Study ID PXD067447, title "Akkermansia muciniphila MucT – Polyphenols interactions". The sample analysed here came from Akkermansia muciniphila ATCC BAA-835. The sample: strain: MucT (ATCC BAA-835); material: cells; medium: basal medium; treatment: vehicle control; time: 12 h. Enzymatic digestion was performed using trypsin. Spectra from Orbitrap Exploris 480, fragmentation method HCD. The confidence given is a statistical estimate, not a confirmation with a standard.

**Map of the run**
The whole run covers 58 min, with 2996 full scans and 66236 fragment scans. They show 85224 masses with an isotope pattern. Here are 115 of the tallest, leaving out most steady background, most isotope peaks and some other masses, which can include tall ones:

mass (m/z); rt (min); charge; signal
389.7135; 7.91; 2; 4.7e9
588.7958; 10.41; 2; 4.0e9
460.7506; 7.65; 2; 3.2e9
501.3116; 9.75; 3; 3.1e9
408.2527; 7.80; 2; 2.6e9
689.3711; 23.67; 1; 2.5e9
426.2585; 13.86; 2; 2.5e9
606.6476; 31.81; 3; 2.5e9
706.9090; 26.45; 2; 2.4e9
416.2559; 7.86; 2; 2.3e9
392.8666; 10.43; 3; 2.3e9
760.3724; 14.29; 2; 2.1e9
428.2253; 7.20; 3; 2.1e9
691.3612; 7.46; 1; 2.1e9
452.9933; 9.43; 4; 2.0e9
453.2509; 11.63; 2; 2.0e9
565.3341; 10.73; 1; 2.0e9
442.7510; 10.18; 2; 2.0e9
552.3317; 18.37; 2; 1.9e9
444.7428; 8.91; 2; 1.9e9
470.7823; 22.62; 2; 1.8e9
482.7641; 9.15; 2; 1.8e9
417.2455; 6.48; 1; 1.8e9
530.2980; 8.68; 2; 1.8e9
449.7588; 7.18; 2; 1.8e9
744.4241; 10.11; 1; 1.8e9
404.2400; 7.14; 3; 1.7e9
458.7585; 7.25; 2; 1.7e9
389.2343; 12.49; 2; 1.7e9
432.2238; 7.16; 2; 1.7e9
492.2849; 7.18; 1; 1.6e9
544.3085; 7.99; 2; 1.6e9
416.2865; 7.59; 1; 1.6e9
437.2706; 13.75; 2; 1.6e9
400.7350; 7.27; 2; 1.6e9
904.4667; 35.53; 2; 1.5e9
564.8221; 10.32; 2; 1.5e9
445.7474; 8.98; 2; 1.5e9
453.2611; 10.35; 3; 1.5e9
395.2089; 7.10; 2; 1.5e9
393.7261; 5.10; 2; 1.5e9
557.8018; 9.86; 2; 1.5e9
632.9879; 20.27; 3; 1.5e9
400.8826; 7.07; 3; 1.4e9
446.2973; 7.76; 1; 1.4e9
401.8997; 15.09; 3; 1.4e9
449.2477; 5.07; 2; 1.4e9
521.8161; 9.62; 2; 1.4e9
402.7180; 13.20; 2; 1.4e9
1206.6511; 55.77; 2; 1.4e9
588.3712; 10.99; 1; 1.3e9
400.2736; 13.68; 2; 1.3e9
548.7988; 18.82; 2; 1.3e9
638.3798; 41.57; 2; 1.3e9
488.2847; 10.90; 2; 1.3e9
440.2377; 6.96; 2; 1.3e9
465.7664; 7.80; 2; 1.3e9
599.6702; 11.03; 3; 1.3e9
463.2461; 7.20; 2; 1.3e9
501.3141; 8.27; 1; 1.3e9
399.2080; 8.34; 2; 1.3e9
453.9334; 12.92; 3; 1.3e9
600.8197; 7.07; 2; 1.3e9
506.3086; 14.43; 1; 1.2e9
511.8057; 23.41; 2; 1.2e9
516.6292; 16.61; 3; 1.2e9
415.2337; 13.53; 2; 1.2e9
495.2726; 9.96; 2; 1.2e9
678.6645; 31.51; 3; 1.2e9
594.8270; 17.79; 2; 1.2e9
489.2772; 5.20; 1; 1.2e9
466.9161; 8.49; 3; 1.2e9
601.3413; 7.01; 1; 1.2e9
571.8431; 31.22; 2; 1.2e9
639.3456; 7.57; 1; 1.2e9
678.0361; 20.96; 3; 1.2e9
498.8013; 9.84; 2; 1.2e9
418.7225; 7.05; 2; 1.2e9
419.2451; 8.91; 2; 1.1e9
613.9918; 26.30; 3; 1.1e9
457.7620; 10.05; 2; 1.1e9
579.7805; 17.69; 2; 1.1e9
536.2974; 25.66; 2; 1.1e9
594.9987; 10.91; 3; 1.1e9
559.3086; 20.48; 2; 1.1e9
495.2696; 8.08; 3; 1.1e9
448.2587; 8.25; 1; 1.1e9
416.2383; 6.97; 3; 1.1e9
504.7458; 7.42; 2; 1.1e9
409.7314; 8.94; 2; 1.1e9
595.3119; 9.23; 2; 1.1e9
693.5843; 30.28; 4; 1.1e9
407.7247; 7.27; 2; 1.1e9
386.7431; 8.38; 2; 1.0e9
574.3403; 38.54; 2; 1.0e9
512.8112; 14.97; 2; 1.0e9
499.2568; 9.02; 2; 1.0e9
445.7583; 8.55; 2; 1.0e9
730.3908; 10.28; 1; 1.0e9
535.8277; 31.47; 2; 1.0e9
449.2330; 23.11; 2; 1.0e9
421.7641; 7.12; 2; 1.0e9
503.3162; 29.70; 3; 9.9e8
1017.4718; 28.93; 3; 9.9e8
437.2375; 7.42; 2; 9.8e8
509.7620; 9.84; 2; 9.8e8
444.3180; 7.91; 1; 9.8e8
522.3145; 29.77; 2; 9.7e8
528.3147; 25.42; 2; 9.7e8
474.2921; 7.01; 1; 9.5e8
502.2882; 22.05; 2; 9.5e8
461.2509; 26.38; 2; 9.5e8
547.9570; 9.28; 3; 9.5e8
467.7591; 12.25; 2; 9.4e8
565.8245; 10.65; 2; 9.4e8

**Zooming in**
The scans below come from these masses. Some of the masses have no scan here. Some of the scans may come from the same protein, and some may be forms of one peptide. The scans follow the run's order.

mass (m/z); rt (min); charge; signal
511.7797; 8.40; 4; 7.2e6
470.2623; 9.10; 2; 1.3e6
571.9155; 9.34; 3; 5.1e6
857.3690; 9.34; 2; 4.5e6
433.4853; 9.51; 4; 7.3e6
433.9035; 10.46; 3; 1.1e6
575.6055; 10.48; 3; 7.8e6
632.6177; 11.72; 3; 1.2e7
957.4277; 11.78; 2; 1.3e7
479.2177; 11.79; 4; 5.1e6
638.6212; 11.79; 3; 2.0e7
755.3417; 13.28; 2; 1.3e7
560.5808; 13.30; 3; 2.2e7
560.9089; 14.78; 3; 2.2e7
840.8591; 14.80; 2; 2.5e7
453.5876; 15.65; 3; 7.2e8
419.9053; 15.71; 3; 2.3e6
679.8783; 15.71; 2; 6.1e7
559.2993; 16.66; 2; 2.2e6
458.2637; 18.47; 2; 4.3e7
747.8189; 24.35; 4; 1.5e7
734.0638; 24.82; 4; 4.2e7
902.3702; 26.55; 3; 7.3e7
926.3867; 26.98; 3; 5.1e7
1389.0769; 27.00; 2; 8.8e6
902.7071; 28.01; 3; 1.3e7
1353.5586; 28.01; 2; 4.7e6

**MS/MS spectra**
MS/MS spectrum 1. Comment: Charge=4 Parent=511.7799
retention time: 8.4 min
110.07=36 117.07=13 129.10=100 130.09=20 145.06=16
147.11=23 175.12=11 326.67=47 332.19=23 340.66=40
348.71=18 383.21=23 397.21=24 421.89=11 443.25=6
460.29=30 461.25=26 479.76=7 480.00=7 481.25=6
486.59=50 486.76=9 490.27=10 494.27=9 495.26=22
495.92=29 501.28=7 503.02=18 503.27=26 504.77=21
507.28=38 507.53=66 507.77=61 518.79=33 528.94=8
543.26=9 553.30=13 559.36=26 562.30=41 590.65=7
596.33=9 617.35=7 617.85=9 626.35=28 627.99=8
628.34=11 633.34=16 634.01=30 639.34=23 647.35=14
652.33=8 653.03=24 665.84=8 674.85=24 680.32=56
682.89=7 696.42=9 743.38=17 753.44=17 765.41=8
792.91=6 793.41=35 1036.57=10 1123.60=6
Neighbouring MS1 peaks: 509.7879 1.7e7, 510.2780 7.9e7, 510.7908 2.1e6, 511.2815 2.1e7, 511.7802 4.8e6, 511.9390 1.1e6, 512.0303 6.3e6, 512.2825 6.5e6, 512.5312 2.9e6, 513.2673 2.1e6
Assigned peaks:
ion	m/z
y1 +K	147.11
y3 +GQ	332.19
y4 +K	460.29
y5 +V	559.36
y6 +H	696.42
y6++	348.71
y7 +G	753.44
y9 +PW	1036.57
y9++	518.79
y10 +S	1123.60
y10++	562.30
y11++ +K	626.35
y12++ +L	682.89
y13+++ +H	501.28
y17+++	634.01
y18+++ +G	653.03
b2 +SG	145.06
b6	543.26
b7 +H	680.32
b7++	340.66
b8 +L	793.41
b8++	397.21
b9++ +K	461.25
b10++ +S	504.77
b11++ +P	553.30
b13++ +WG	674.85
b14++ +H	743.38
b14+++	495.92
b15++ +V	792.91
b15+++	528.94
b17+++ +KG	590.65
b18+++ +Q	633.34
y1-H2O	129.10
y1-NH3	130.09
y11-H2O++	617.35
b13-H2O++	665.84
a2	117.07
a7	652.33
a8	765.41
parent-H2O++++	507.28
parent-NH3++++	507.53
imm H	110.07
parent-NH3++++ isotope	507.77
y11-H2O++ isotope	617.85
Best candidate: SGGGRQHLKSPWGHVKGQK
ID confidence: high
Other candidates: none close
From: Large ribosomal subunit protein uL2 (rplB, B2UMT7)

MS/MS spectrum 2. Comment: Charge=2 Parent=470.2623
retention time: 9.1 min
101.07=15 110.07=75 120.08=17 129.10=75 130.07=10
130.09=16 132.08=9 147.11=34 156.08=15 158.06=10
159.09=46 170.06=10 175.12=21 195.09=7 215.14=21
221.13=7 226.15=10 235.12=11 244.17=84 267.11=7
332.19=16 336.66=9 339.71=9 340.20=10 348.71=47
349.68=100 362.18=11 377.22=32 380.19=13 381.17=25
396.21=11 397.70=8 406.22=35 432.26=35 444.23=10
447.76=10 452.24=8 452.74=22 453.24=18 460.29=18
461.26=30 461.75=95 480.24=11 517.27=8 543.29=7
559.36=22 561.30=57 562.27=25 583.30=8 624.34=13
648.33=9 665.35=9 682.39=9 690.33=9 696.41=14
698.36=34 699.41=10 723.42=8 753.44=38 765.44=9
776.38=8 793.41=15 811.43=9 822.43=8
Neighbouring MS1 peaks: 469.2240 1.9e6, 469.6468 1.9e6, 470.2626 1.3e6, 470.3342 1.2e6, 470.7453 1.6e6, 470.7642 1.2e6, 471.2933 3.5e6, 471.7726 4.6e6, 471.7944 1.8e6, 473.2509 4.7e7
Relative to scan 1, this peptide measures about 1104.58 Da lighter. The peaks in common include that scan's y1, y3, y4, y5, y6++ and y7.
Assigned peaks:
ion	m/z
y1 +K	147.11
y3 +GQ	332.19
y4 +K	460.29
y5 +V	559.36
y6++ +H	348.71
y7 +G	753.44
y7++	377.22
b3 +WGH	381.17
b4 +V	480.24
b6 +KG	665.35
b7 +Q	793.41
y1-H2O	129.10
y1-NH3	130.09
y6-NH3++	340.20
b6-NH3	648.33
b7-NH3	776.38
a4	452.24
parent-H2O++	461.26
parent-NH3++	461.75
int(GH)	195.09
imm Q	101.07
imm H	110.07
imm W	159.09
Best candidate: WGHVKGQK
ID confidence: high
Other candidates: none close
From: Large ribosomal subunit protein uL2 (rplB, B2UMT7)

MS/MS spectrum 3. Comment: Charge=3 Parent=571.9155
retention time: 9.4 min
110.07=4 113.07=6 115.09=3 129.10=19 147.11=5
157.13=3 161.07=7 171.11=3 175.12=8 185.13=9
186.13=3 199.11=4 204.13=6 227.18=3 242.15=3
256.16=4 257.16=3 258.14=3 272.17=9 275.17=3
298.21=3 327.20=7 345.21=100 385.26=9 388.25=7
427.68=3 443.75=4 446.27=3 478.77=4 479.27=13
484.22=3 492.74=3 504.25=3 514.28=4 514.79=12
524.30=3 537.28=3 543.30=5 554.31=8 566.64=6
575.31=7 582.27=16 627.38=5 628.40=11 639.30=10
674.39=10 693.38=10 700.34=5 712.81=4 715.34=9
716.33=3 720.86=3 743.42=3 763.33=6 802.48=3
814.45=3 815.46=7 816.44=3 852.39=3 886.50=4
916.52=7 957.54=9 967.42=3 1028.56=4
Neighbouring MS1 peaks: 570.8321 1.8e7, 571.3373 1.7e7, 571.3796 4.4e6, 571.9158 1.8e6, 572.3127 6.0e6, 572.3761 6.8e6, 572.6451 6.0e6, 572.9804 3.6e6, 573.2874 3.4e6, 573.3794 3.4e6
Assigned peaks:
ion	m/z
y1 +K	147.11
y2 +G	204.13
y8	715.34
y9 +H	852.39
y10 +D	967.42
y10++	484.22
y12++ +PV	582.27
y13++ +N	639.30
y14++ +M(+15.99)	712.81
y15++ +T	763.33
y1-H2O	129.10
a2	161.07
imm H	110.07
Best candidate: GMTM(+15.99)NPVDHPNGGGEGK
ID confidence: high
Other candidates: none close
From: Large ribosomal subunit protein uL2 (rplB, B2UMT7)

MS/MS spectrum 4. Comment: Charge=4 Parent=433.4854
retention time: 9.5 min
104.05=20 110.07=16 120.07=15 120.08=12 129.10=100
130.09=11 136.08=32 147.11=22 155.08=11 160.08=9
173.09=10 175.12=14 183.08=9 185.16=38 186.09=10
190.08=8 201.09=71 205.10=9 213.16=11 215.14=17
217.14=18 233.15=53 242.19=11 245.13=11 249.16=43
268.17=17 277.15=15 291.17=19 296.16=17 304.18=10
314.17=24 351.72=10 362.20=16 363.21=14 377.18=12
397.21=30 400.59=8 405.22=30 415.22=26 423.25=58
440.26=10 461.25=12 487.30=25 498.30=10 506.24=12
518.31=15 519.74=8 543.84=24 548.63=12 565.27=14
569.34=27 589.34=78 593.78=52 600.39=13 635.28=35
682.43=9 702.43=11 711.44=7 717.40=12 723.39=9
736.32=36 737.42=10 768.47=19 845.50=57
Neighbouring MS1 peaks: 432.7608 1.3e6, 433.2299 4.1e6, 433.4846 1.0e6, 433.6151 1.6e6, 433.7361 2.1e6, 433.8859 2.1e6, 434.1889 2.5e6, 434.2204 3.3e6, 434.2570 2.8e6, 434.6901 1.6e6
Against scan 1, the neutral mass is about 313.18 Da lighter. Recurring here: scan 1's b8++, b9++ and y1. Moved by the same mass, divided by the ion's charge: scan 1's y7 to 440.26 (y4 here), y9 to 723.39 (y6 here), y9++ to 362.20 (y6++ here), y18+++ to 548.63 (y15+++ here).
Assigned peaks:
ion	m/z
y1 +K	147.11
y4 +GHV	440.26
y6 +PW	723.39
y6++	362.20
y15+++	548.63
b8++	397.21
b9++ +K	461.25
y1-H2O	129.10
y1-NH3	130.09
imm H	110.07
Best candidate: SGGGRQHLKSPWGHVK
ID confidence: fairly high
Other candidates: none close
From: Large ribosomal subunit protein uL2 (rplB, B2UMT7)

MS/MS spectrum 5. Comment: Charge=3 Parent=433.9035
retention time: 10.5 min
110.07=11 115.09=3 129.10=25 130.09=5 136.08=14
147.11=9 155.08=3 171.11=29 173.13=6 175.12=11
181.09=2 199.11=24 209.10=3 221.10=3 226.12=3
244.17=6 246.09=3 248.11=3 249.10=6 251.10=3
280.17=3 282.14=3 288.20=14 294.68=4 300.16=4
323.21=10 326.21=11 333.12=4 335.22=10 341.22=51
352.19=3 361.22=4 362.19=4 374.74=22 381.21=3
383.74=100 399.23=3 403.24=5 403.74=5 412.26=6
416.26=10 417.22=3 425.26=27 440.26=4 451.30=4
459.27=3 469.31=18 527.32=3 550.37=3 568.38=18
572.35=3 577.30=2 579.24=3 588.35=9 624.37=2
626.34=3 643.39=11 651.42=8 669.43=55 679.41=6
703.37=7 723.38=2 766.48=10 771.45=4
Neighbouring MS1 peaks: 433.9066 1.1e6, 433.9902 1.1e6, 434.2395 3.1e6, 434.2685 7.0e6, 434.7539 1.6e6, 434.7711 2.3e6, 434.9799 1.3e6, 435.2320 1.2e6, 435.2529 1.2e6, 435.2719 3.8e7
Relative to scan 4, this peptide measures about 431.22 Da lighter. Shared peaks include that scan's y1, y4 and y6.
Assigned peaks:
ion	m/z
y1 +K	147.11
y4 +GHV	440.26
y5 +W	626.34
y6 +P	723.38
b2 +(-17.03)-QH	249.10
b5 +LKS	577.30
y1-H2O	129.10
y1-NH3	130.09
a2	221.10
imm H	110.07
Best candidate: (-17.03)-QHLKSPWGHVK
ID confidence: fairly high
Other candidates: none close
From: Large ribosomal subunit protein uL2 (rplB, B2UMT7)

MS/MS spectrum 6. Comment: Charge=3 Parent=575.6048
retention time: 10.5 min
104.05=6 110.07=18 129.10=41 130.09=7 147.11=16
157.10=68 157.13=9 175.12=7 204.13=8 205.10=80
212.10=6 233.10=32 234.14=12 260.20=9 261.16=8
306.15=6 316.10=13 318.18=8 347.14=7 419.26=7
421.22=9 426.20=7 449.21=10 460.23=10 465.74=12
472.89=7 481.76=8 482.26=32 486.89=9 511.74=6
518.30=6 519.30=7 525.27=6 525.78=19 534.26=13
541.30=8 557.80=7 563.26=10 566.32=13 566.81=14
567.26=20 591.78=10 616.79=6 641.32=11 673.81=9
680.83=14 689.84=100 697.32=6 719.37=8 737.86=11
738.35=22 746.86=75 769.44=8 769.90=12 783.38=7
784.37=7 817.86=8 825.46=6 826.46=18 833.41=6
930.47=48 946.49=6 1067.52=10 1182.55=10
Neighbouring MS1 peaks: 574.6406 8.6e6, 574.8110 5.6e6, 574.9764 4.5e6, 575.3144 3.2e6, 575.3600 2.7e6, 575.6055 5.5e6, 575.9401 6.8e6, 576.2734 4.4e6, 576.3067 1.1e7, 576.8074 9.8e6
Assigned peaks:
ion	m/z
y1 +K	147.11
y2 +S	234.14
y4 +GK	419.26
y8	719.37
y9 +N	833.41
y10 +P	930.47
y10++	465.74
y11 +H	1067.52
y11++	534.26
y12 +D	1182.55
y12++	591.78
y13++ +V	641.32
y14++ +P	689.84
y14+++	460.23
y15++ +N	746.86
b2 +TM	233.10
b3 +N	347.14
y1-H2O	129.10
y1-NH3	130.09
y14-H2O++	680.83
y15-H2O++	737.86
y15-NH3++	738.35
a2	205.10
int(NP)	212.10
int(NPVD)	426.20
int(PVDH)	449.21
imm M	104.05
imm H	110.07
Best candidate: TMNPVDHPNGGGEGKSK
ID confidence: high
Other candidates: none close
From: Large ribosomal subunit protein uL2 (rplB, B2UMT7)

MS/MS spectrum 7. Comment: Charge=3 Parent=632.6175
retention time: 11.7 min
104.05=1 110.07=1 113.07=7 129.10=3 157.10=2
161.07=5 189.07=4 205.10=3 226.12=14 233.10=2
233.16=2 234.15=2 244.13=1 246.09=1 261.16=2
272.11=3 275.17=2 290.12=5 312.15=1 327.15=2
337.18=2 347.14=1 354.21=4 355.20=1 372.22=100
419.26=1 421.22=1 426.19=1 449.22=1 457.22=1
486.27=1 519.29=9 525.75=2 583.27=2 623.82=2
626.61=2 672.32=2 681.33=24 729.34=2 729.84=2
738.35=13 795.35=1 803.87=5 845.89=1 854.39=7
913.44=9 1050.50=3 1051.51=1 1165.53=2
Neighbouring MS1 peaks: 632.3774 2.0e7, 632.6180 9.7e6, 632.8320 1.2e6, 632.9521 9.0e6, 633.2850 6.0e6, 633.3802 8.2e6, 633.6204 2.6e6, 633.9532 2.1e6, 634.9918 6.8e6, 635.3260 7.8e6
Assigned peaks:
ion	m/z
y2 +SK	234.15
y4 +GK	419.26
y10	913.44
y10++	457.22
y11 +H	1050.50
y11++	525.75
y12 +D	1165.53
y12++	583.27
y14++ +PV	681.33
y15++ +N	738.35
y16++ +M	803.87
y17++ +T	854.39
b2 +GM	189.07
b3 +T	290.12
y1-H2O	129.10
y14-H2O++	672.32
y15-H2O++	729.34
y15-NH3++	729.84
y16-NH3++	795.35
y17-NH3++	845.89
b3-H2O	272.11
a2	161.07
parent-H2O+++	626.61
int(PVD)	312.15
int(TMN)	347.14
int(PVDH)	449.22
imm M	104.05
imm H	110.07
Best candidate: GMTMNPVDHPN(-17.03)GGGEGKSK
ID confidence: medium
Other candidates: none close
From: Large ribosomal subunit protein uL2 (rplB, B2UMT7), if the peptide is right

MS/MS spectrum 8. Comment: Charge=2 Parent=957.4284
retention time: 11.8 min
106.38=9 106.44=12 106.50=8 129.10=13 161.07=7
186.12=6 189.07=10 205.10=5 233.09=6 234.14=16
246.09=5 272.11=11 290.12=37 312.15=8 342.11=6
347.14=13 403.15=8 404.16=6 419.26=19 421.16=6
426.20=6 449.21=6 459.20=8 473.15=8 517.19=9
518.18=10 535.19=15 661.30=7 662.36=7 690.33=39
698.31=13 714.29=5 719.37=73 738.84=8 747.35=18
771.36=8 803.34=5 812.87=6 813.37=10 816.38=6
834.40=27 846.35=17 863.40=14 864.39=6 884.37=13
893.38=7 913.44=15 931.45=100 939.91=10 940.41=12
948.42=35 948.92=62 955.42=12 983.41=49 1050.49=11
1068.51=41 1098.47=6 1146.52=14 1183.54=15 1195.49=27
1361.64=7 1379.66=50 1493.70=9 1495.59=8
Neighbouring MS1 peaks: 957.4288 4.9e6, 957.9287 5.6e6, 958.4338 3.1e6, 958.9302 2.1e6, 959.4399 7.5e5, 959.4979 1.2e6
Compared with scan 6, the neutral mass is about 189.05 Da heavier. The peaks in common include that scan's y2, y4 and y8.
Assigned peaks:
ion	m/z
y2 +SK	234.14
y4 +GK	419.26
y8	719.37
y9 +N(+0.98)	834.40
y10 +P	931.45
y11 +H	1068.51
y12 +D	1183.54
y14 +PV	1379.66
y14++	690.33
y15 +N	1493.70
y15++	747.35
y16++ +M	812.87
y17++ +T	863.40
b2 +GM	189.07
b3 +T	290.12
b4 +M	421.16
b8	846.35
b9 +H	983.41
b11 +PN(+0.98)	1195.49
b15	1495.59
b18++ +GKS	884.37
y1-H2O	129.10
y9-H2O	816.38
y10-H2O	913.44
y11-H2O	1050.49
y14-H2O	1361.64
y15-NH3++	738.84
b3-H2O	272.11
b4-H2O	403.15
b5-H2O	517.19
b5-NH3	518.18
b7-NH3	714.29
a2	161.07
a9	955.42
parent-H2O++	948.42
parent-NH3++	948.92
int(GK)	186.12
int(MT-CO)	205.10
int(MT)	233.09
int(MN)	246.09
int(PVD)	312.15
int(TMN)	347.14
int(NPVD)	426.20
int(PVDH)	449.21
int(PVDHPN(+0.98))	661.30
y16++ isotope	813.37
Best candidate: GMTMNPVDHPN(+0.98)GGGEGKSK
ID confidence: high
Other candidates: none close
From: Large ribosomal subunit protein uL2 (rplB, B2UMT7)

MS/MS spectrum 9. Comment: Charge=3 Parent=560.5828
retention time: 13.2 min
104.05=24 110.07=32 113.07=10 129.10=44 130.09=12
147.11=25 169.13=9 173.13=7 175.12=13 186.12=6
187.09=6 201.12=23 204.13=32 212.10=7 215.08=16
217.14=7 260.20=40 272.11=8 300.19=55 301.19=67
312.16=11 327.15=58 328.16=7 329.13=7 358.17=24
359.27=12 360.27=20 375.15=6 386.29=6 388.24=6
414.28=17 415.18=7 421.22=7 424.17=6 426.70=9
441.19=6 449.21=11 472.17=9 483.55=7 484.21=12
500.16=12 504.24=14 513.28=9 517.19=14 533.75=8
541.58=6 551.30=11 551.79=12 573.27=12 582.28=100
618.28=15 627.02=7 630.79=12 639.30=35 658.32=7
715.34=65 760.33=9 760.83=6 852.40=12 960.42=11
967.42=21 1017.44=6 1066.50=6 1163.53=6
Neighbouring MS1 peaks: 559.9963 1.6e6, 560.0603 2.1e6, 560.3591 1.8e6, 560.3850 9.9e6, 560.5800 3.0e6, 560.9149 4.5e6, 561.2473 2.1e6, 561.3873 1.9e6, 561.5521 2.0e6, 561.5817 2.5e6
Compared with scan 3, this peptide measures about 34.00 Da lighter. Recurring here: scan 3's y1, y2, y8, y9, y10, y10++, y12++ and y13++.
Assigned peaks:
ion	m/z
y1 +K	147.11
y2 +G	204.13
y6	504.24
y7 +N	618.28
y8 +P	715.34
y8++	358.17
y9 +H	852.40
y9++	426.70
y10 +D	967.42
y10++	484.21
y11++ +V	533.75
y12++ +P	582.28
y13++ +N	639.30
y16+++ +MT(-18.01)M	541.58
b3 +GMT(-18.01)	272.11
b5 +MN	517.19
y1-H2O	129.10
y1-NH3	130.09
y2-H2O	186.12
y4-NH3++	187.09
y12-H2O++	573.27
y13-NH3++	630.79
b5-NH3	500.16
int(NP)	212.10
int(MT(-18.01))	215.08
int(PVD)	312.16
int(T(-18.01)MN)	329.13
int(PVDH)	449.21
imm M	104.05
imm H	110.07
Best candidate: GMT(-18.01)MNPVDHPNGGGEGK
ID confidence: fairly high
Other candidates: none close
From: Large ribosomal subunit protein uL2 (rplB, B2UMT7)

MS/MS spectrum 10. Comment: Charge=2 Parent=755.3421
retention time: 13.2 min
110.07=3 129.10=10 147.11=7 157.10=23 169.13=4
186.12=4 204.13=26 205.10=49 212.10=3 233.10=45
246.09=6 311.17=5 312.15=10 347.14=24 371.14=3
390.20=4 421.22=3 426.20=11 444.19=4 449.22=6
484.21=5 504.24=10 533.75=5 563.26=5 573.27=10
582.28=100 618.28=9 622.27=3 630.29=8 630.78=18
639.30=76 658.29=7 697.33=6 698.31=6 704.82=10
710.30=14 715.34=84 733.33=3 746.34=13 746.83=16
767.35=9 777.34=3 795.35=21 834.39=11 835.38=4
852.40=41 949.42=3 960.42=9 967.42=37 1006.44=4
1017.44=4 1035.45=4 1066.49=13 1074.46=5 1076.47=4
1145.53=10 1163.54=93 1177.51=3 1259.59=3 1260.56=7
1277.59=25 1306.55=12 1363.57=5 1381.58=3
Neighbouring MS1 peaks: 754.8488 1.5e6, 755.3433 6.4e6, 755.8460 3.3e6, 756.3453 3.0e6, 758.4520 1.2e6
Relative to scan 6, this peptide measures about 215.12 Da lighter. Recurring here: scan 6's b2, b3 and y1. Moved by the same mass: scan 6's y4 to 204.13 (y2 here), y8 to 504.24 (y6 here), y9 to 618.28 (y7 here), y10 to 715.34 (y8 here), y11 to 852.40 (y9 here).
Assigned peaks:
ion	m/z
y1 +K	147.11
y2 +G	204.13
y4 +GE	390.20
y6 +GG	504.24
y7 +N	618.28
y8 +P	715.34
y9 +H	852.40
y10 +D	967.42
y10++	484.21
y11 +V	1066.49
y11++	533.75
y12 +P	1163.54
y12++	582.28
y13 +N	1277.59
y13++	639.30
y14++ +M	704.82
b2 +TM	233.10
b3 +N	347.14
b4 +P	444.19
b6 +VD	658.29
b7 +H	795.35
b9 +PN	1006.44
b12 +GGG	1177.51
b13 +E	1306.55
b14 +G	1363.57
y1-H2O	129.10
y2-H2O	186.12
y8-H2O	697.33
y8-NH3	698.31
y9-H2O	834.39
y10-H2O	949.42
y12-H2O	1145.53
y12-H2O++	573.27
y13-NH3	1260.56
y13-H2O++	630.29
y13-NH3++	630.78
b7-H2O	777.34
a2	205.10
a7	767.35
parent-H2O++	746.34
parent-NH3++	746.83
int(NP)	212.10
int(MN)	246.09
int(NPV)	311.17
int(PVD)	312.15
int(NPVD)	426.20
int(PVDH)	449.22
imm H	110.07
Best candidate: TMNPVDHPNGGGEGK
ID confidence: high
Other candidates: none close
From: Large ribosomal subunit protein uL2 (rplB, B2UMT7)

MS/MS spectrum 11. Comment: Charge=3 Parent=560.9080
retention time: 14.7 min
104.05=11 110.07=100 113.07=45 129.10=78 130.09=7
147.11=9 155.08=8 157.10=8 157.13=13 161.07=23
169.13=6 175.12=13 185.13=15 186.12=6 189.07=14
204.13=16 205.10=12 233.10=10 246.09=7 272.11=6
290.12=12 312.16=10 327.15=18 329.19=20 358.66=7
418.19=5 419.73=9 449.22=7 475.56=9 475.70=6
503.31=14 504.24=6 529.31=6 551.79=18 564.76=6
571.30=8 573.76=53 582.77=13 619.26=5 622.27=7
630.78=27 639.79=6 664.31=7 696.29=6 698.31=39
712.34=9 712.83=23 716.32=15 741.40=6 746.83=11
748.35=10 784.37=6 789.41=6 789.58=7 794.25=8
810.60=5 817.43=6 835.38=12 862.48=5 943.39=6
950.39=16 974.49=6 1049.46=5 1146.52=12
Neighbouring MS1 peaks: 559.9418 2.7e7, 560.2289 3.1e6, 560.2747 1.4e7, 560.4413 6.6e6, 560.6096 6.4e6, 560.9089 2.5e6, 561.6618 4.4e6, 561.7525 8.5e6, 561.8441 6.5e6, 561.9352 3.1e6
Relative to scan 9, this peptide measures about 0.98 Da heavier. The peaks in common include scan 9's y1, y2 and y6.
Assigned peaks:
ion	m/z
y1 +K	147.11
y2 +G	204.13
y6	504.24
y8 +PN(-17.03)	698.31
y9 +H	835.38
y9++	418.19
y10 +D	950.39
y10++	475.70
y11 +V	1049.46
y12 +P	1146.52
y12++	573.76
y13++ +N	630.78
y15++ +TM	746.83
b2 +GM	189.07
b3 +T	290.12
y1-H2O	129.10
y1-NH3	130.09
y2-H2O	186.12
y12-H2O++	564.76
y13-NH3++	622.27
b3-H2O	272.11
a2	161.07
int(MT-CO)	205.10
int(MT)	233.10
int(MN)	246.09
int(PVD)	312.16
imm M	104.05
imm H	110.07
Best candidate: GMTMNPVDHPN(-17.03)GGGEGK
ID confidence: medium
Other candidates: none close
From: Large ribosomal subunit protein uL2 (rplB, B2UMT7), if the peptide is right

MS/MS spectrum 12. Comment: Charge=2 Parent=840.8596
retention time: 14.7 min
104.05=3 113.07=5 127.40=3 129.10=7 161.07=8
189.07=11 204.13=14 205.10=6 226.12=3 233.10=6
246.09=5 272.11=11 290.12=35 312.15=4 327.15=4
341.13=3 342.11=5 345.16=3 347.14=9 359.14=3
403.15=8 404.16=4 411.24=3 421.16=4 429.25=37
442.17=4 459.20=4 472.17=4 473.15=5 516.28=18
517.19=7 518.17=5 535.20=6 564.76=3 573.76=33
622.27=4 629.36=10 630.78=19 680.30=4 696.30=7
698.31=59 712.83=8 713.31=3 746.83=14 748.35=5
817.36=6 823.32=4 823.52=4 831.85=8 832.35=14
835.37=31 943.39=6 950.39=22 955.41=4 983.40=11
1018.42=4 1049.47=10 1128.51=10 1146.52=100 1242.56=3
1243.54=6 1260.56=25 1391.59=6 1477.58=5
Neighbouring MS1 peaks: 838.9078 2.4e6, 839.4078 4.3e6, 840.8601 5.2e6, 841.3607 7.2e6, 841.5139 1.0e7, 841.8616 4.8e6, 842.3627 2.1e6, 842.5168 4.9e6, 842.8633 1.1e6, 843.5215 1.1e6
Against scan 3, this peptide measures about 33.02 Da lighter. Recurring here: that scan's y2. Moved by the same mass, divided by the ion's charge: that scan's y14++ to 696.30, y15++ to 746.83.
Assigned peaks:
ion	m/z
y2 +GK	204.13
y8	698.31
y9 +H	835.37
y10 +D	950.39
y11 +V	1049.47
y12 +P	1146.52
y12++	573.76
y13 +N	1260.56
y13++	630.78
y14 +M	1391.59
y14++	696.30
y15++ +T	746.83
b2 +GM	189.07
b3 +T	290.12
b4 +M	421.16
b5 +N	535.20
b9	983.40
b15	1477.58
y1-H2O	129.10
y8-H2O	680.30
y9-H2O	817.36
y12-H2O	1128.51
y12-H2O++	564.76
y13-H2O	1242.56
y13-NH3	1243.54
y13-NH3++	622.27
b3-H2O	272.11
b4-H2O	403.15
b5-H2O	517.19
b5-NH3	518.17
b7-H2O	713.31
a2	161.07
a9	955.41
parent-H2O++	831.85
parent-NH3++	832.35
int(MT-CO)	205.10
int(MT)	233.10
int(MN)	246.09
int(PVD)	312.15
int(TMN)	347.14
imm M	104.05
Best candidate: GMTMNPVDHPN(-17.03)GGGEGK
ID confidence: medium
Other candidates: none close
From: Large ribosomal subunit protein uL2 (rplB, B2UMT7), if the peptide is right

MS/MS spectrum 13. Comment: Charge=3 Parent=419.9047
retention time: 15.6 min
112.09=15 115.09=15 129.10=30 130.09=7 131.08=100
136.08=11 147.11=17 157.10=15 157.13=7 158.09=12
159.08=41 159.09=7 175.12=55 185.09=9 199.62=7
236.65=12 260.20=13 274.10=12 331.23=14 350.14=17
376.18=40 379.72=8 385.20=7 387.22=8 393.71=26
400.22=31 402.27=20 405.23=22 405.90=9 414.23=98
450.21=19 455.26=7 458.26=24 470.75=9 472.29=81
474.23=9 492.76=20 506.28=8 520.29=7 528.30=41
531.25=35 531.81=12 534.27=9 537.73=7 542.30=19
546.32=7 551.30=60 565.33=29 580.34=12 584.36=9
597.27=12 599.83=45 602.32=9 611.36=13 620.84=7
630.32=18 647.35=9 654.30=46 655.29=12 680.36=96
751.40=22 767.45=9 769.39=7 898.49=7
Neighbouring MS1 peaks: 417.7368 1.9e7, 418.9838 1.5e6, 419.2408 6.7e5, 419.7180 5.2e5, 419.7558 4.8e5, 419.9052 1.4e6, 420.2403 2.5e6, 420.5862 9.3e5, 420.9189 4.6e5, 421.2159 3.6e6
Assigned peaks:
ion	m/z
y1 +R	175.12
y4 +PTV	472.29
y4++	236.65
y8++	458.26
y9++ +W	551.30
b3 +RWM	474.23
b4 +G	531.25
b5 +V	630.32
b6++ +R	393.71
b8++ +PT	492.76
b9++ +V	542.30
y1-NH3	158.09
y4-NH3	455.26
y5-NH3	611.36
y7-NH3	767.45
y8-NH3	898.49
b6-NH3	769.39
b6-NH3++	385.20
a5	602.32
parent-NH3+++	414.23
imm R-NH3	112.09
imm W	159.09
Best candidate: RWMGVRPTVR
ID confidence: high
Other candidates: none close
From: Large ribosomal subunit protein uL2 (rplB, B2UMT7)

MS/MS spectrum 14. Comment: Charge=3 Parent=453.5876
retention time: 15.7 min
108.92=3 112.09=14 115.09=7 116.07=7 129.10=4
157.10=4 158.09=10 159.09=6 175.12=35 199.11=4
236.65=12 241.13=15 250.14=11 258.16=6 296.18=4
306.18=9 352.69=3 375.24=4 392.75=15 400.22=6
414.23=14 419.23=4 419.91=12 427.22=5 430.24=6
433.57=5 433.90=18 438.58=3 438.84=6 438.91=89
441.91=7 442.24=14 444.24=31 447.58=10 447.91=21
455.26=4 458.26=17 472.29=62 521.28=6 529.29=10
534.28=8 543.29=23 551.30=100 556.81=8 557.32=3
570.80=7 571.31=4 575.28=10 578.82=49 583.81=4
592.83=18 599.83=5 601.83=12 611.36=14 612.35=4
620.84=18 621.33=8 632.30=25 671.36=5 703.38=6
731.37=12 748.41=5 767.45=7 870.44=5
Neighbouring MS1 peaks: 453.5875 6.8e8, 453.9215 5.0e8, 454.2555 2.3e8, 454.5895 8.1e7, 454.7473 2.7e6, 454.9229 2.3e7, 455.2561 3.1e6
Compared with scan 13, this peptide measures about 101.05 Da heavier. Shared peaks include that scan's y1, y4, y4++, y8++ and y9++. Moved by the same mass, divided by the ion's charge: that scan's b3 to 575.28 (b4 here), b4 to 632.30 (b5 here), b5 to 731.37 (b6 here), b8++ to 543.29 (b9++ here), b9++ to 592.83 (b10++ here).
Assigned peaks:
ion	m/z
y1 +R	175.12
y3 +TV	375.24
y4 +P	472.29
y4++	236.65
y7++ +GVR	392.75
y8++ +M	458.26
y9++ +W	551.30
y10+++ +R	419.91
b2 +TR	258.16
b3 +W	444.24
b4 +M	575.28
b5 +G	632.30
b6 +V	731.37
b9++ +RPT	543.29
b10++ +V	592.83
y1-NH3	158.09
y4-NH3	455.26
y5-NH3	611.36
y5-NH3++	306.18
y7-NH3	767.45
y10-NH3++	620.84
b2-NH3	241.13
b7-NH3	870.44
b9-H2O++	534.28
b10-H2O++	583.81
a6	703.38
parent-H2O+++	447.58
parent-NH3+++	447.91
int(GV-CO)	129.10
int(GV)	157.10
int(PT)	199.11
imm R-NH3	112.09
imm W	159.09
Best candidate: TRWMGVRPTVR
ID confidence: high
Other candidates: none close
From: Large ribosomal subunit protein uL2 (rplB, B2UMT7)

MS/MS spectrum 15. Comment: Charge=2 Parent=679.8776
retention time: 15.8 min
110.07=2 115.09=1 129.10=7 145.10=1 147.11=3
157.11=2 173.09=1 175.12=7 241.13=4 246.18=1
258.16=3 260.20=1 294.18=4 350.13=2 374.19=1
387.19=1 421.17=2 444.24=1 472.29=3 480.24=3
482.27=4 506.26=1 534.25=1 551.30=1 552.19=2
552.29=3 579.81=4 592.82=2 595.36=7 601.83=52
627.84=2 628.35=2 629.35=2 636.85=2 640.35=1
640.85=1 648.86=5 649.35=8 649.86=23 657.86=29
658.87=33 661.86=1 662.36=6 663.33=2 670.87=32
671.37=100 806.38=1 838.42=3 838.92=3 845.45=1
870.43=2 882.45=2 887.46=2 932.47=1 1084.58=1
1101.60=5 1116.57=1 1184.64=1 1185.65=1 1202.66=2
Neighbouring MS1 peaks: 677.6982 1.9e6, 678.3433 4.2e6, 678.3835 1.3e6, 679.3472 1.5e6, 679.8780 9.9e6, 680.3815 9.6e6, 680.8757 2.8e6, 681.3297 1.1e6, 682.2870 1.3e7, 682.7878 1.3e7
Same neutral mass as scan 14, at another charge and at about the same time. The peaks in common include that scan's b2, b3, b10++, y1, y4 and y9++.
Assigned peaks:
ion	m/z
y1 +R	175.12
y4 +PTV	472.29
y9	1101.60
y9++	551.30
y10++ +R	629.35
b2 +TR	258.16
b3 +W	444.24
b7	887.46
b10 +PTV	1184.64
b10++	592.82
y1-H2O	157.11
y9-NH3	1084.58
b2-NH3	241.13
b7-NH3	870.43
parent-H2O++	670.87
parent-NH3++	671.37
b10 isotope	1185.65
Best candidate: TRWMGVRPTVR
ID confidence: high
Other candidates: none close
From: Large ribosomal subunit protein uL2 (rplB, B2UMT7)

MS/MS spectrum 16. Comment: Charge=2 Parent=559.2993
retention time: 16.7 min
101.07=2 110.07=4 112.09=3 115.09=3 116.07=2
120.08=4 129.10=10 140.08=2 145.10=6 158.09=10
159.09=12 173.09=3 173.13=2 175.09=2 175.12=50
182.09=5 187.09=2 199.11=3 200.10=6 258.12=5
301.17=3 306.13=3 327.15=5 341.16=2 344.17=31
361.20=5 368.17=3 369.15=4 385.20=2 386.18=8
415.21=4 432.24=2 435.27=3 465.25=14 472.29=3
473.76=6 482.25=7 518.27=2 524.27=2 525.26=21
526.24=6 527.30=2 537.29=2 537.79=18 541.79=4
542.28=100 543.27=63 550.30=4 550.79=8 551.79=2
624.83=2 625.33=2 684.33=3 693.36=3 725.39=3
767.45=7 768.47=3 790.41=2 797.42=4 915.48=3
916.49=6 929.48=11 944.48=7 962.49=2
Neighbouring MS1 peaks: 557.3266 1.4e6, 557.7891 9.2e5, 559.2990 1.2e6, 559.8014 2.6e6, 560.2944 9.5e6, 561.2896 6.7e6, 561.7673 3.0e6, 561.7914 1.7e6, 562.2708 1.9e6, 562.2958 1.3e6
Assigned peaks:
ion	m/z
y1 +R	175.12
y4 +PTV	472.29
y1-NH3	158.09
y7-NH3	767.45
b3-CH4SO	327.15
a2	306.13
parent-CH4SO++	527.30
parent-H2O++	550.30
parent-NH3++	550.79
imm R-NH3	112.09
imm W	159.09
Best candidate: WM(+15.99)GVRPTVR
ID confidence: fairly high
Other candidates: none close
From: Large ribosomal subunit protein uL2 (rplB, B2UMT7)

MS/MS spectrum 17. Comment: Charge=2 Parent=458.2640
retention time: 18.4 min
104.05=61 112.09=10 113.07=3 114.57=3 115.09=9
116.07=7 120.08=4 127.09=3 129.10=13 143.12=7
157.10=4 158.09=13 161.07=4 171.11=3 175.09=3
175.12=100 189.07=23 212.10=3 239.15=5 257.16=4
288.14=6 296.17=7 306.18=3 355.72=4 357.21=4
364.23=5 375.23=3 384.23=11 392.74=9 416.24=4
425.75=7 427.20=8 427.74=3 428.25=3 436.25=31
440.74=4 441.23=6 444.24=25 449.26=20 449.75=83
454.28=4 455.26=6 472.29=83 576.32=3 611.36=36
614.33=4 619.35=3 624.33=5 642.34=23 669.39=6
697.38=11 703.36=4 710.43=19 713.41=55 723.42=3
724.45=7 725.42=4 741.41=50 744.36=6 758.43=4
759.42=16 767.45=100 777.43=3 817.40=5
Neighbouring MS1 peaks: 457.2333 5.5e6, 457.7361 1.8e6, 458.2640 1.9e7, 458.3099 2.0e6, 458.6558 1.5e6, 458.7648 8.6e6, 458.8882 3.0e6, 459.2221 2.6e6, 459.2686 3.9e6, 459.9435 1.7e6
Relative to scan 13, the neutral mass is about 342.18 Da lighter. The peaks in common include that scan's y1 and y4. Shifted by that mass: scan 13's b4 to 189.07 (b2 here), b5 to 288.14 (b3 here).
Assigned peaks:
ion	m/z
y1 +R	175.12
y3 +TV	375.23
y4 +P	472.29
y6++ +VR	364.23
y7++ +G	392.74
b2 +MG	189.07
b3 +V	288.14
b4 +R	444.24
b6 +PT	642.34
b7 +V	741.41
y1-NH3	158.09
y2-NH3	257.16
y4-H2O	454.28
y4-NH3	455.26
y5-NH3	611.36
y5-NH3++	306.18
y6-NH3	710.43
y6-NH3++	355.72
y7-NH3	767.45
y7-NH3++	384.23
b6-H2O	624.33
a2	161.07
a4	416.24
a7	713.41
parent-H2O++	449.26
parent-NH3++	449.75
imm M	104.05
imm R-NH3	112.09
Best candidate: MGVRPTVR
ID confidence: high
Other candidates: none close
From: Large ribosomal subunit protein uL2 (rplB, B2UMT7)

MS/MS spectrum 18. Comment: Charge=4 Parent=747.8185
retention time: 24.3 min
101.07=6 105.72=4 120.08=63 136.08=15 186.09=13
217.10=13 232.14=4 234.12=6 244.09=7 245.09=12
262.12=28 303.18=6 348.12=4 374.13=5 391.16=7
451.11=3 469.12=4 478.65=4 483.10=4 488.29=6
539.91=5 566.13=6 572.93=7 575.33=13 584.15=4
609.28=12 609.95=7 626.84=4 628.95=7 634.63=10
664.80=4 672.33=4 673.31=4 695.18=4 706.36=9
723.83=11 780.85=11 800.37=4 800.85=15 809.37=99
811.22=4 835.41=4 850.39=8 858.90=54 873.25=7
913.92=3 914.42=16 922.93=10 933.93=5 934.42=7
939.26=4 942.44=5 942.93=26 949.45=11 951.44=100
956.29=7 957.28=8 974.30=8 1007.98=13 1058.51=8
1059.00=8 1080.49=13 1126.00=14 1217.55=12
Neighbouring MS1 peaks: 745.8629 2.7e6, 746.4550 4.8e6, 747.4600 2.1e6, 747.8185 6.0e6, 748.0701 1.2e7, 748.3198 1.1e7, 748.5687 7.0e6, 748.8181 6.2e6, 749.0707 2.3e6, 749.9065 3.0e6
Assigned peaks:
ion	m/z
y2 +GR	232.14
y3 +A	303.18
y5 +GK	488.29
y6 +S	575.33
y7 +M	706.36
y8 +E	835.41
y9 +N	949.45
y10 +M	1080.49
b2 +FN	262.12
b3 +E	391.16
b2-NH3	245.09
b3-NH3	374.13
a2	234.12
int(EMS)	348.12
imm Q	101.07
imm F	120.08
imm Y	136.08
Best candidate: FNEDCYCT(-18.01)IGQVGNTQH(+15.99)MNEMSGKAGR
ID confidence: very low
Other candidates: FNEDCYCT(-18.01)IGQVGNTQHM(+15.99)NEMSGKAGR (very low); FNEDCYCTIGQVGNT(-18.01)QHM(+15.99)NEMSGKAGR (very low)
From: Large ribosomal subunit protein uL2 (rplB, B2UMT7), if the peptide is right

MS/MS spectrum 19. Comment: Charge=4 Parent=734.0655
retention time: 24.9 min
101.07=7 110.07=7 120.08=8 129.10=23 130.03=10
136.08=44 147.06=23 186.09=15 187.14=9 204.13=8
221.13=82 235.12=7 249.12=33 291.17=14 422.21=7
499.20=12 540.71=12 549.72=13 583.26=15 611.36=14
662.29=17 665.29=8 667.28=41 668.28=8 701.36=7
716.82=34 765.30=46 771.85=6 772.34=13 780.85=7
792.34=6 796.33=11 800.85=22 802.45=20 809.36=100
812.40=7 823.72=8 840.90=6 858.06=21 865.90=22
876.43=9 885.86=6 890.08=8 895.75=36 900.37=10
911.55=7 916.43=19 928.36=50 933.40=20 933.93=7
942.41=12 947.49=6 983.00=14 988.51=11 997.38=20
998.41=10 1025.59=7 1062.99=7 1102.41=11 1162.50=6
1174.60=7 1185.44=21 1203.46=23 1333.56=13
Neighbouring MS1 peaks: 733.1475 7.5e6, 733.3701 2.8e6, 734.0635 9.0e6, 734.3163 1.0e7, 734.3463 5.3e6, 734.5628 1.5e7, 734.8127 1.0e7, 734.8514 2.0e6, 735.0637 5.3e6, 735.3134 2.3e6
Assigned peaks:
ion	m/z
y2 +GK	204.13
y3 +S	291.17
y4 +M	422.21
y6 +NE	665.29
y7 +M	796.33
y8 +H	933.40
y10 +TQ	1162.50
y12 +GN	1333.56
y12++	667.28
y13++ +V	716.82
y14++ +Q	780.85
y15++ +G	809.36
y16++ +I	865.90
y17++ +T	916.43
b5	662.29
b6 +C	765.30
b7 +Y	928.36
b8 +C(+71.04)	1102.41
b9 +T	1203.46
b13++	800.85
y1-H2O	129.10
y14-H2O++	771.85
y14-NH3++	772.34
b9-H2O	1185.44
b13-NH3++	792.34
a7	900.37
int(GQ)	186.09
imm Q	101.07
imm H	110.07
imm F	120.08
imm Y	136.08
Best candidate: RFNEDCYC(+71.04)TIGQVGNTQHMNEMSGK
ID confidence: fairly high
Other candidates: none close
From: Large ribosomal subunit protein uL2 (rplB, B2UMT7)

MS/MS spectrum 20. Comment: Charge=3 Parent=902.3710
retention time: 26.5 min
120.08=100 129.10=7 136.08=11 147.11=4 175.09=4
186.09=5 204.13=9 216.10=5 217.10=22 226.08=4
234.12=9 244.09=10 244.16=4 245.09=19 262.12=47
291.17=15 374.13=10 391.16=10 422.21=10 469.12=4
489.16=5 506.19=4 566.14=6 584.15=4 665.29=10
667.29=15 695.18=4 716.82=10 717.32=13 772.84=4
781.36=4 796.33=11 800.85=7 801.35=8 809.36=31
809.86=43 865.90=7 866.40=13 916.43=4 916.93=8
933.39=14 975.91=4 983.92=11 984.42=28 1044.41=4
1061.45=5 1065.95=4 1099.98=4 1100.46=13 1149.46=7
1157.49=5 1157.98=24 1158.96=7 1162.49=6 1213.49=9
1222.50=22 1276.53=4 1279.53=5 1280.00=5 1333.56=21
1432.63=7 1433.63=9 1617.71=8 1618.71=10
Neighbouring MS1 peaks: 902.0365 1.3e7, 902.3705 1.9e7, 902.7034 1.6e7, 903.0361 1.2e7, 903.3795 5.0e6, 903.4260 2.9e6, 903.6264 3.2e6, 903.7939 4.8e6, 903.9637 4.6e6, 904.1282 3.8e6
Assigned peaks:
ion	m/z
y1 +K	147.11
y2 +G	204.13
y3 +S	291.17
y4 +M	422.21
y6 +NE	665.29
y20++	1100.46
y21++ +D	1157.98
y22++ +E	1222.50
b2 +FN	262.12
b3 +E	391.16
b4 +D	506.19
b23++	1280.00
y1-H2O	129.10
y21-NH3++	1149.46
y22-H2O++	1213.49
b2-NH3	245.09
b3-NH3	374.13
b4-NH3	489.16
a2	234.12
int(GQ)	186.09
int(NE-CO)	216.10
int(NE-H2O)	226.08
int(NE)	244.09
imm F	120.08
imm Y	136.08
Best candidate: FNEDCYCTIGQVGN(-17.03)TQHM(+15.99)NEMSGK
ID confidence: very low
Other candidates: FNEDCYCTIGQ(-17.03)VGNTQH(+15.99)MNEMSGK (very low); FNEDCYCTIGQ(-17.03)VGNTQHM(+15.99)NEMSGK (very low); FNEDCYCTIGQVGNTQ(-17.03)HM(+15.99)NEMSGK (very low)
From: Large ribosomal subunit protein uL2 (rplB, B2UMT7), if the peptide is right

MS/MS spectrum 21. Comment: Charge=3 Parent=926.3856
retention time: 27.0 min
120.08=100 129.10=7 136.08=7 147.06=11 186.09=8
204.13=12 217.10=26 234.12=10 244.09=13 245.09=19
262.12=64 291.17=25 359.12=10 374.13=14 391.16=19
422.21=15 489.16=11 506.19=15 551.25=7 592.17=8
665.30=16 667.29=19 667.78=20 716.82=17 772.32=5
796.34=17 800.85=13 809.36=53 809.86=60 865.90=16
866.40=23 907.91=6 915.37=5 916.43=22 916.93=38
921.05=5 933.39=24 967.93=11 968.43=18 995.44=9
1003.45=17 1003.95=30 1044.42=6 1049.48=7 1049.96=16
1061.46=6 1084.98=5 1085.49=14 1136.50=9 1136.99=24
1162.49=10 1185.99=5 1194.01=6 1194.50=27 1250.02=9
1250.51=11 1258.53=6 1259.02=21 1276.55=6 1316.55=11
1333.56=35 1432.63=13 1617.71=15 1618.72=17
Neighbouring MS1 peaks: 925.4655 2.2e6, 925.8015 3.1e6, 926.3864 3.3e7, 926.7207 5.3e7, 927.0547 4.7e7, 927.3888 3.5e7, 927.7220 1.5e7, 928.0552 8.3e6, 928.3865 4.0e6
Compared with scan 19, this peptide measures about 156.10 Da lighter. Recurring here: that scan's y8, y10, y12, y12++, y13++, y15++, y16++ and y17++. Shifted by that mass: that scan's b5 to 506.19 (b4 here).
Assigned peaks:
ion	m/z
y2 +GK	204.13
y3 +S	291.17
y4 +M	422.21
y5 +E	551.25
y6 +N	665.30
y7 +M	796.34
y8 +H	933.39
y9 +Q	1061.46
y10 +T	1162.49
y11 +N	1276.55
y12 +G	1333.56
y12++	667.29
y13 +V	1432.63
y13++	716.82
y15 +GQ	1617.71
y15++	809.36
y16++ +I	865.90
y17++ +T	916.43
y18++ +C(+71.04)	1003.45
y19++ +Y	1084.98
y20++ +C	1136.50
y21++ +D	1194.01
y22++ +E	1258.53
b2 +FN	262.12
b3 +E	391.16
b4 +D	506.19
y1-H2O	129.10
y8-H2O	915.37
y9-NH3	1044.42
y12-NH3	1316.55
y15-NH3++	800.85
y17-NH3++	907.91
y22-NH3++	1250.02
b2-NH3	245.09
b3-NH3	374.13
b4-NH3	489.16
b5-NH3	592.17
a2	234.12
int(GQ)	186.09
int(NE)	244.09
int(NED)	359.12
imm F	120.08
imm Y	136.08
y15++ isotope	809.86
y16++ isotope	866.40
y17++ isotope	916.93
y18++ isotope	1003.95
y15 isotope	1618.72
Best candidate: FNEDCYC(+71.04)TIGQVGNTQHMNEMSGK
ID confidence: medium
Other candidates: none close
From: Large ribosomal subunit protein uL2 (rplB, B2UMT7), if the peptide is right

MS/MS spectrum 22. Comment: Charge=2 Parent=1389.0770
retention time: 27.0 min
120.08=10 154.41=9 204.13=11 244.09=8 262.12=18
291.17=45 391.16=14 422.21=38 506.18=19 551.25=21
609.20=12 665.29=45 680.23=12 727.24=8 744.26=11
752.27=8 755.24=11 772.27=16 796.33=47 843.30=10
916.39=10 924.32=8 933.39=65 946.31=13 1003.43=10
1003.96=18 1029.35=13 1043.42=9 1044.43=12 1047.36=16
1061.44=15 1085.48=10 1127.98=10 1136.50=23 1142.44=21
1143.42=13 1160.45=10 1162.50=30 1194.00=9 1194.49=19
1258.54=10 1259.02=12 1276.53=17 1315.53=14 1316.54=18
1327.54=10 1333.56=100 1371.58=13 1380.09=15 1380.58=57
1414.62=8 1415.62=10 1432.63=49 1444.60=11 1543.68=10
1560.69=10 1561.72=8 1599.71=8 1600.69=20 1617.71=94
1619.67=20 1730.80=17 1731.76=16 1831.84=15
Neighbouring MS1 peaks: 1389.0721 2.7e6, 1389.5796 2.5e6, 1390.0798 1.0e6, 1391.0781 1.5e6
Compared with scan 19, this peptide measures about 156.09 Da lighter. Recurring here: that scan's y2, y3, y4, y6, y7, y8, y10 and y12. Shifted by that mass: scan 19's b5 to 506.18 (b4 here), b6 to 609.20 (b5 here), b7 to 772.27 (b6 here), b8 to 946.31 (b7 here), b9 to 1047.36 (b8 here).
Assigned peaks:
ion	m/z
y2 +GK	204.13
y3 +S	291.17
y4 +M	422.21
y5 +E	551.25
y6 +N	665.29
y7 +M	796.33
y8 +H	933.39
y9 +Q	1061.44
y10 +T	1162.50
y11 +N	1276.53
y12 +G	1333.56
y13 +V	1432.63
y14 +Q	1560.69
y15 +G	1617.71
y16 +I	1730.80
y17 +T	1831.84
y20++ +CYC(+71.04)	1136.50
y21++ +D	1194.00
y22++ +E	1258.54
y23++ +N	1315.53
b2 +FN	262.12
b3 +E	391.16
b4 +D	506.18
b5 +C	609.20
b6 +Y	772.27
b7 +C(+71.04)	946.31
b8 +T	1047.36
b9 +I	1160.45
b12 +GQV	1444.60
y9-NH3	1044.43
y12-NH3	1316.54
y13-H2O	1414.62
y13-NH3	1415.62
y14-NH3	1543.68
y15-H2O	1599.71
y15-NH3	1600.69
y20-NH3++	1127.98
b6-NH3	755.24
b8-H2O	1029.35
b9-H2O	1142.44
b9-NH3	1143.42
a6	744.26
parent-H2O++	1380.09
parent-NH3++	1380.58
int(NE)	244.09
imm F	120.08
y21++ isotope	1194.49
Best candidate: FNEDCYC(+71.04)TIGQVGNTQHMNEMSGK
ID confidence: medium
Other candidates: none close
From: Large ribosomal subunit protein uL2 (rplB, B2UMT7), if the peptide is right

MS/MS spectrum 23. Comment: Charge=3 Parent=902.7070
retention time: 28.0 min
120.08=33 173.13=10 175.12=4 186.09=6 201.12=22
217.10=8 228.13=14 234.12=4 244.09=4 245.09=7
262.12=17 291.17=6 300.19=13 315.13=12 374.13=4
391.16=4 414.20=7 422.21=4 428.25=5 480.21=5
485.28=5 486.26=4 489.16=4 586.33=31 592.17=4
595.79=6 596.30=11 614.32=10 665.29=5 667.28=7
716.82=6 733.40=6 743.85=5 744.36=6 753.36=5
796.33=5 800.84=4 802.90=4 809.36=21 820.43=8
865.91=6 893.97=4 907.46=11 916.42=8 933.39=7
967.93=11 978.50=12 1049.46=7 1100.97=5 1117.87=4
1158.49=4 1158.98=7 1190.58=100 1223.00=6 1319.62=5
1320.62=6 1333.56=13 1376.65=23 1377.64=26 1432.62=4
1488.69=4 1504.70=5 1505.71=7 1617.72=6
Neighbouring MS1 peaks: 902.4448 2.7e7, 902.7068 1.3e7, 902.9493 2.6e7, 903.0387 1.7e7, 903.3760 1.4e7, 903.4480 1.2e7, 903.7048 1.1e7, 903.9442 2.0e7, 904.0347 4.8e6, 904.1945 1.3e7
Relative to scan 19, this peptide measures about 227.13 Da lighter. Shared peaks include scan 19's y7, y8, y12, y12++, y13++, y15++, y16++ and y17++.
Assigned peaks:
ion	m/z
y3 +SGK	291.17
y4 +M	422.21
y6 +NE	665.29
y7 +M	796.33
y8 +H	933.39
y12	1333.56
y12++	667.28
y13 +V	1432.62
y13++	716.82
y15 +GQ	1617.72
y15++	809.36
y16++ +I	865.91
y17++ +T	916.42
y18++ +C	967.93
y19++ +Y	1049.46
y20++ +C	1100.97
y21++ +D	1158.49
y22++ +E	1223.00
b2 +FN	262.12
b3 +E	391.16
y15-NH3++	800.84
b2-NH3	245.09
b3-NH3	374.13
b4-NH3	489.16
b5-NH3	592.17
a2	234.12
imm F	120.08
y21++ isotope	1158.98
Best candidate: FNEDCYCTIGQVGNTQHMNEMSGK
ID confidence: high
Other candidates: none close
From: Large ribosomal subunit protein uL2 (rplB, B2UMT7)
Likely interfering peptide: SLVQGEPDASSFPSGGLR, charge 2, m/z 902.45; its peaks: y1 175.12, b2 201.12, b3 300.19, b4 428.25, y6 586.33, b6 614.32, y7 733.40, y8 820.43, y9 907.46, y10 978.50, y12 1190.58, y13 1319.62, y14 1376.65, y15 1504.70

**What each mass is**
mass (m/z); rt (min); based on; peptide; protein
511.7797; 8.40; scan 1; SGGGRQHLKSPWGHVKGQK; rplB
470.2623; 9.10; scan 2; WGHVKGQK; rplB
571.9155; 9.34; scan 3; GMTM(+15.99)NPVDHPNGGGEGK; rplB
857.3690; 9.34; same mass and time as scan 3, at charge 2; GMTM(+15.99)NPVDHPNGGGEGK; rplB
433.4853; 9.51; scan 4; SGGGRQHLKSPWGHVK; rplB
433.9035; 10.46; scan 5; (-17.03)-QHLKSPWGHVK; rplB
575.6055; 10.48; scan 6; TMNPVDHPNGGGEGKSK; rplB
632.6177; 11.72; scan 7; GMTMNPVDHPN(-17.03)GGGEGKSK (uncertain); rplB, if the peptide is right
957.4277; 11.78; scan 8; GMTMNPVDHPN(+0.98)GGGEGKSK; rplB
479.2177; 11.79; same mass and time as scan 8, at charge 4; GMTMNPVDHPN(+0.98)GGGEGKSK; rplB
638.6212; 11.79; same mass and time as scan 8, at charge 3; GMTMNPVDHPN(+0.98)GGGEGKSK; rplB
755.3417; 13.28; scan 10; TMNPVDHPNGGGEGK; rplB
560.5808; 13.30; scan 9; GMT(-18.01)MNPVDHPNGGGEGK; rplB
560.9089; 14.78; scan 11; GMTMNPVDHPN(-17.03)GGGEGK (uncertain); rplB, if the peptide is right
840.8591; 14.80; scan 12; GMTMNPVDHPN(-17.03)GGGEGK (uncertain); rplB, if the peptide is right
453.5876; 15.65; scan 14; TRWMGVRPTVR; rplB
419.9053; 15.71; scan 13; RWMGVRPTVR; rplB
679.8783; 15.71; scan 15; TRWMGVRPTVR; rplB
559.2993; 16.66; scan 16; WM(+15.99)GVRPTVR; rplB
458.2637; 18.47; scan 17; MGVRPTVR; rplB
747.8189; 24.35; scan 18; FNEDCYCT(-18.01)IGQVGNTQH(+15.99)MNEMSGKAGR (only a guess); rplB, if the peptide is right
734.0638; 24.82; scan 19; RFNEDCYC(+71.04)TIGQVGNTQHMNEMSGK; rplB
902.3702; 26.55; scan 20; FNEDCYCTIGQVGN(-17.03)TQHM(+15.99)NEMSGK (only a guess); rplB, if the peptide is right
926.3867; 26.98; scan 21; FNEDCYC(+71.04)TIGQVGNTQHMNEMSGK (uncertain); rplB, if the peptide is right
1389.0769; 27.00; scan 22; FNEDCYC(+71.04)TIGQVGNTQHMNEMSGK (uncertain); rplB, if the peptide is right
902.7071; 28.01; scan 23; FNEDCYCTIGQVGNTQHMNEMSGK; rplB
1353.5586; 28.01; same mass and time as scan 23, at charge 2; FNEDCYCTIGQVGNTQHMNEMSGK; rplB

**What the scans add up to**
- Scans 1, 2, 3, 4, 5, 6, 8, 9, 10, 13, 14, 15, 16, 17, 19 and 23: 14 peptides of Large ribosomal subunit protein uL2 (rplB, B2UMT7). These scans cover residues 183-207 and 211-259 of its 278 residues. Scans 7, 11, 12, 18, 20, 21 and 22 may belong here too.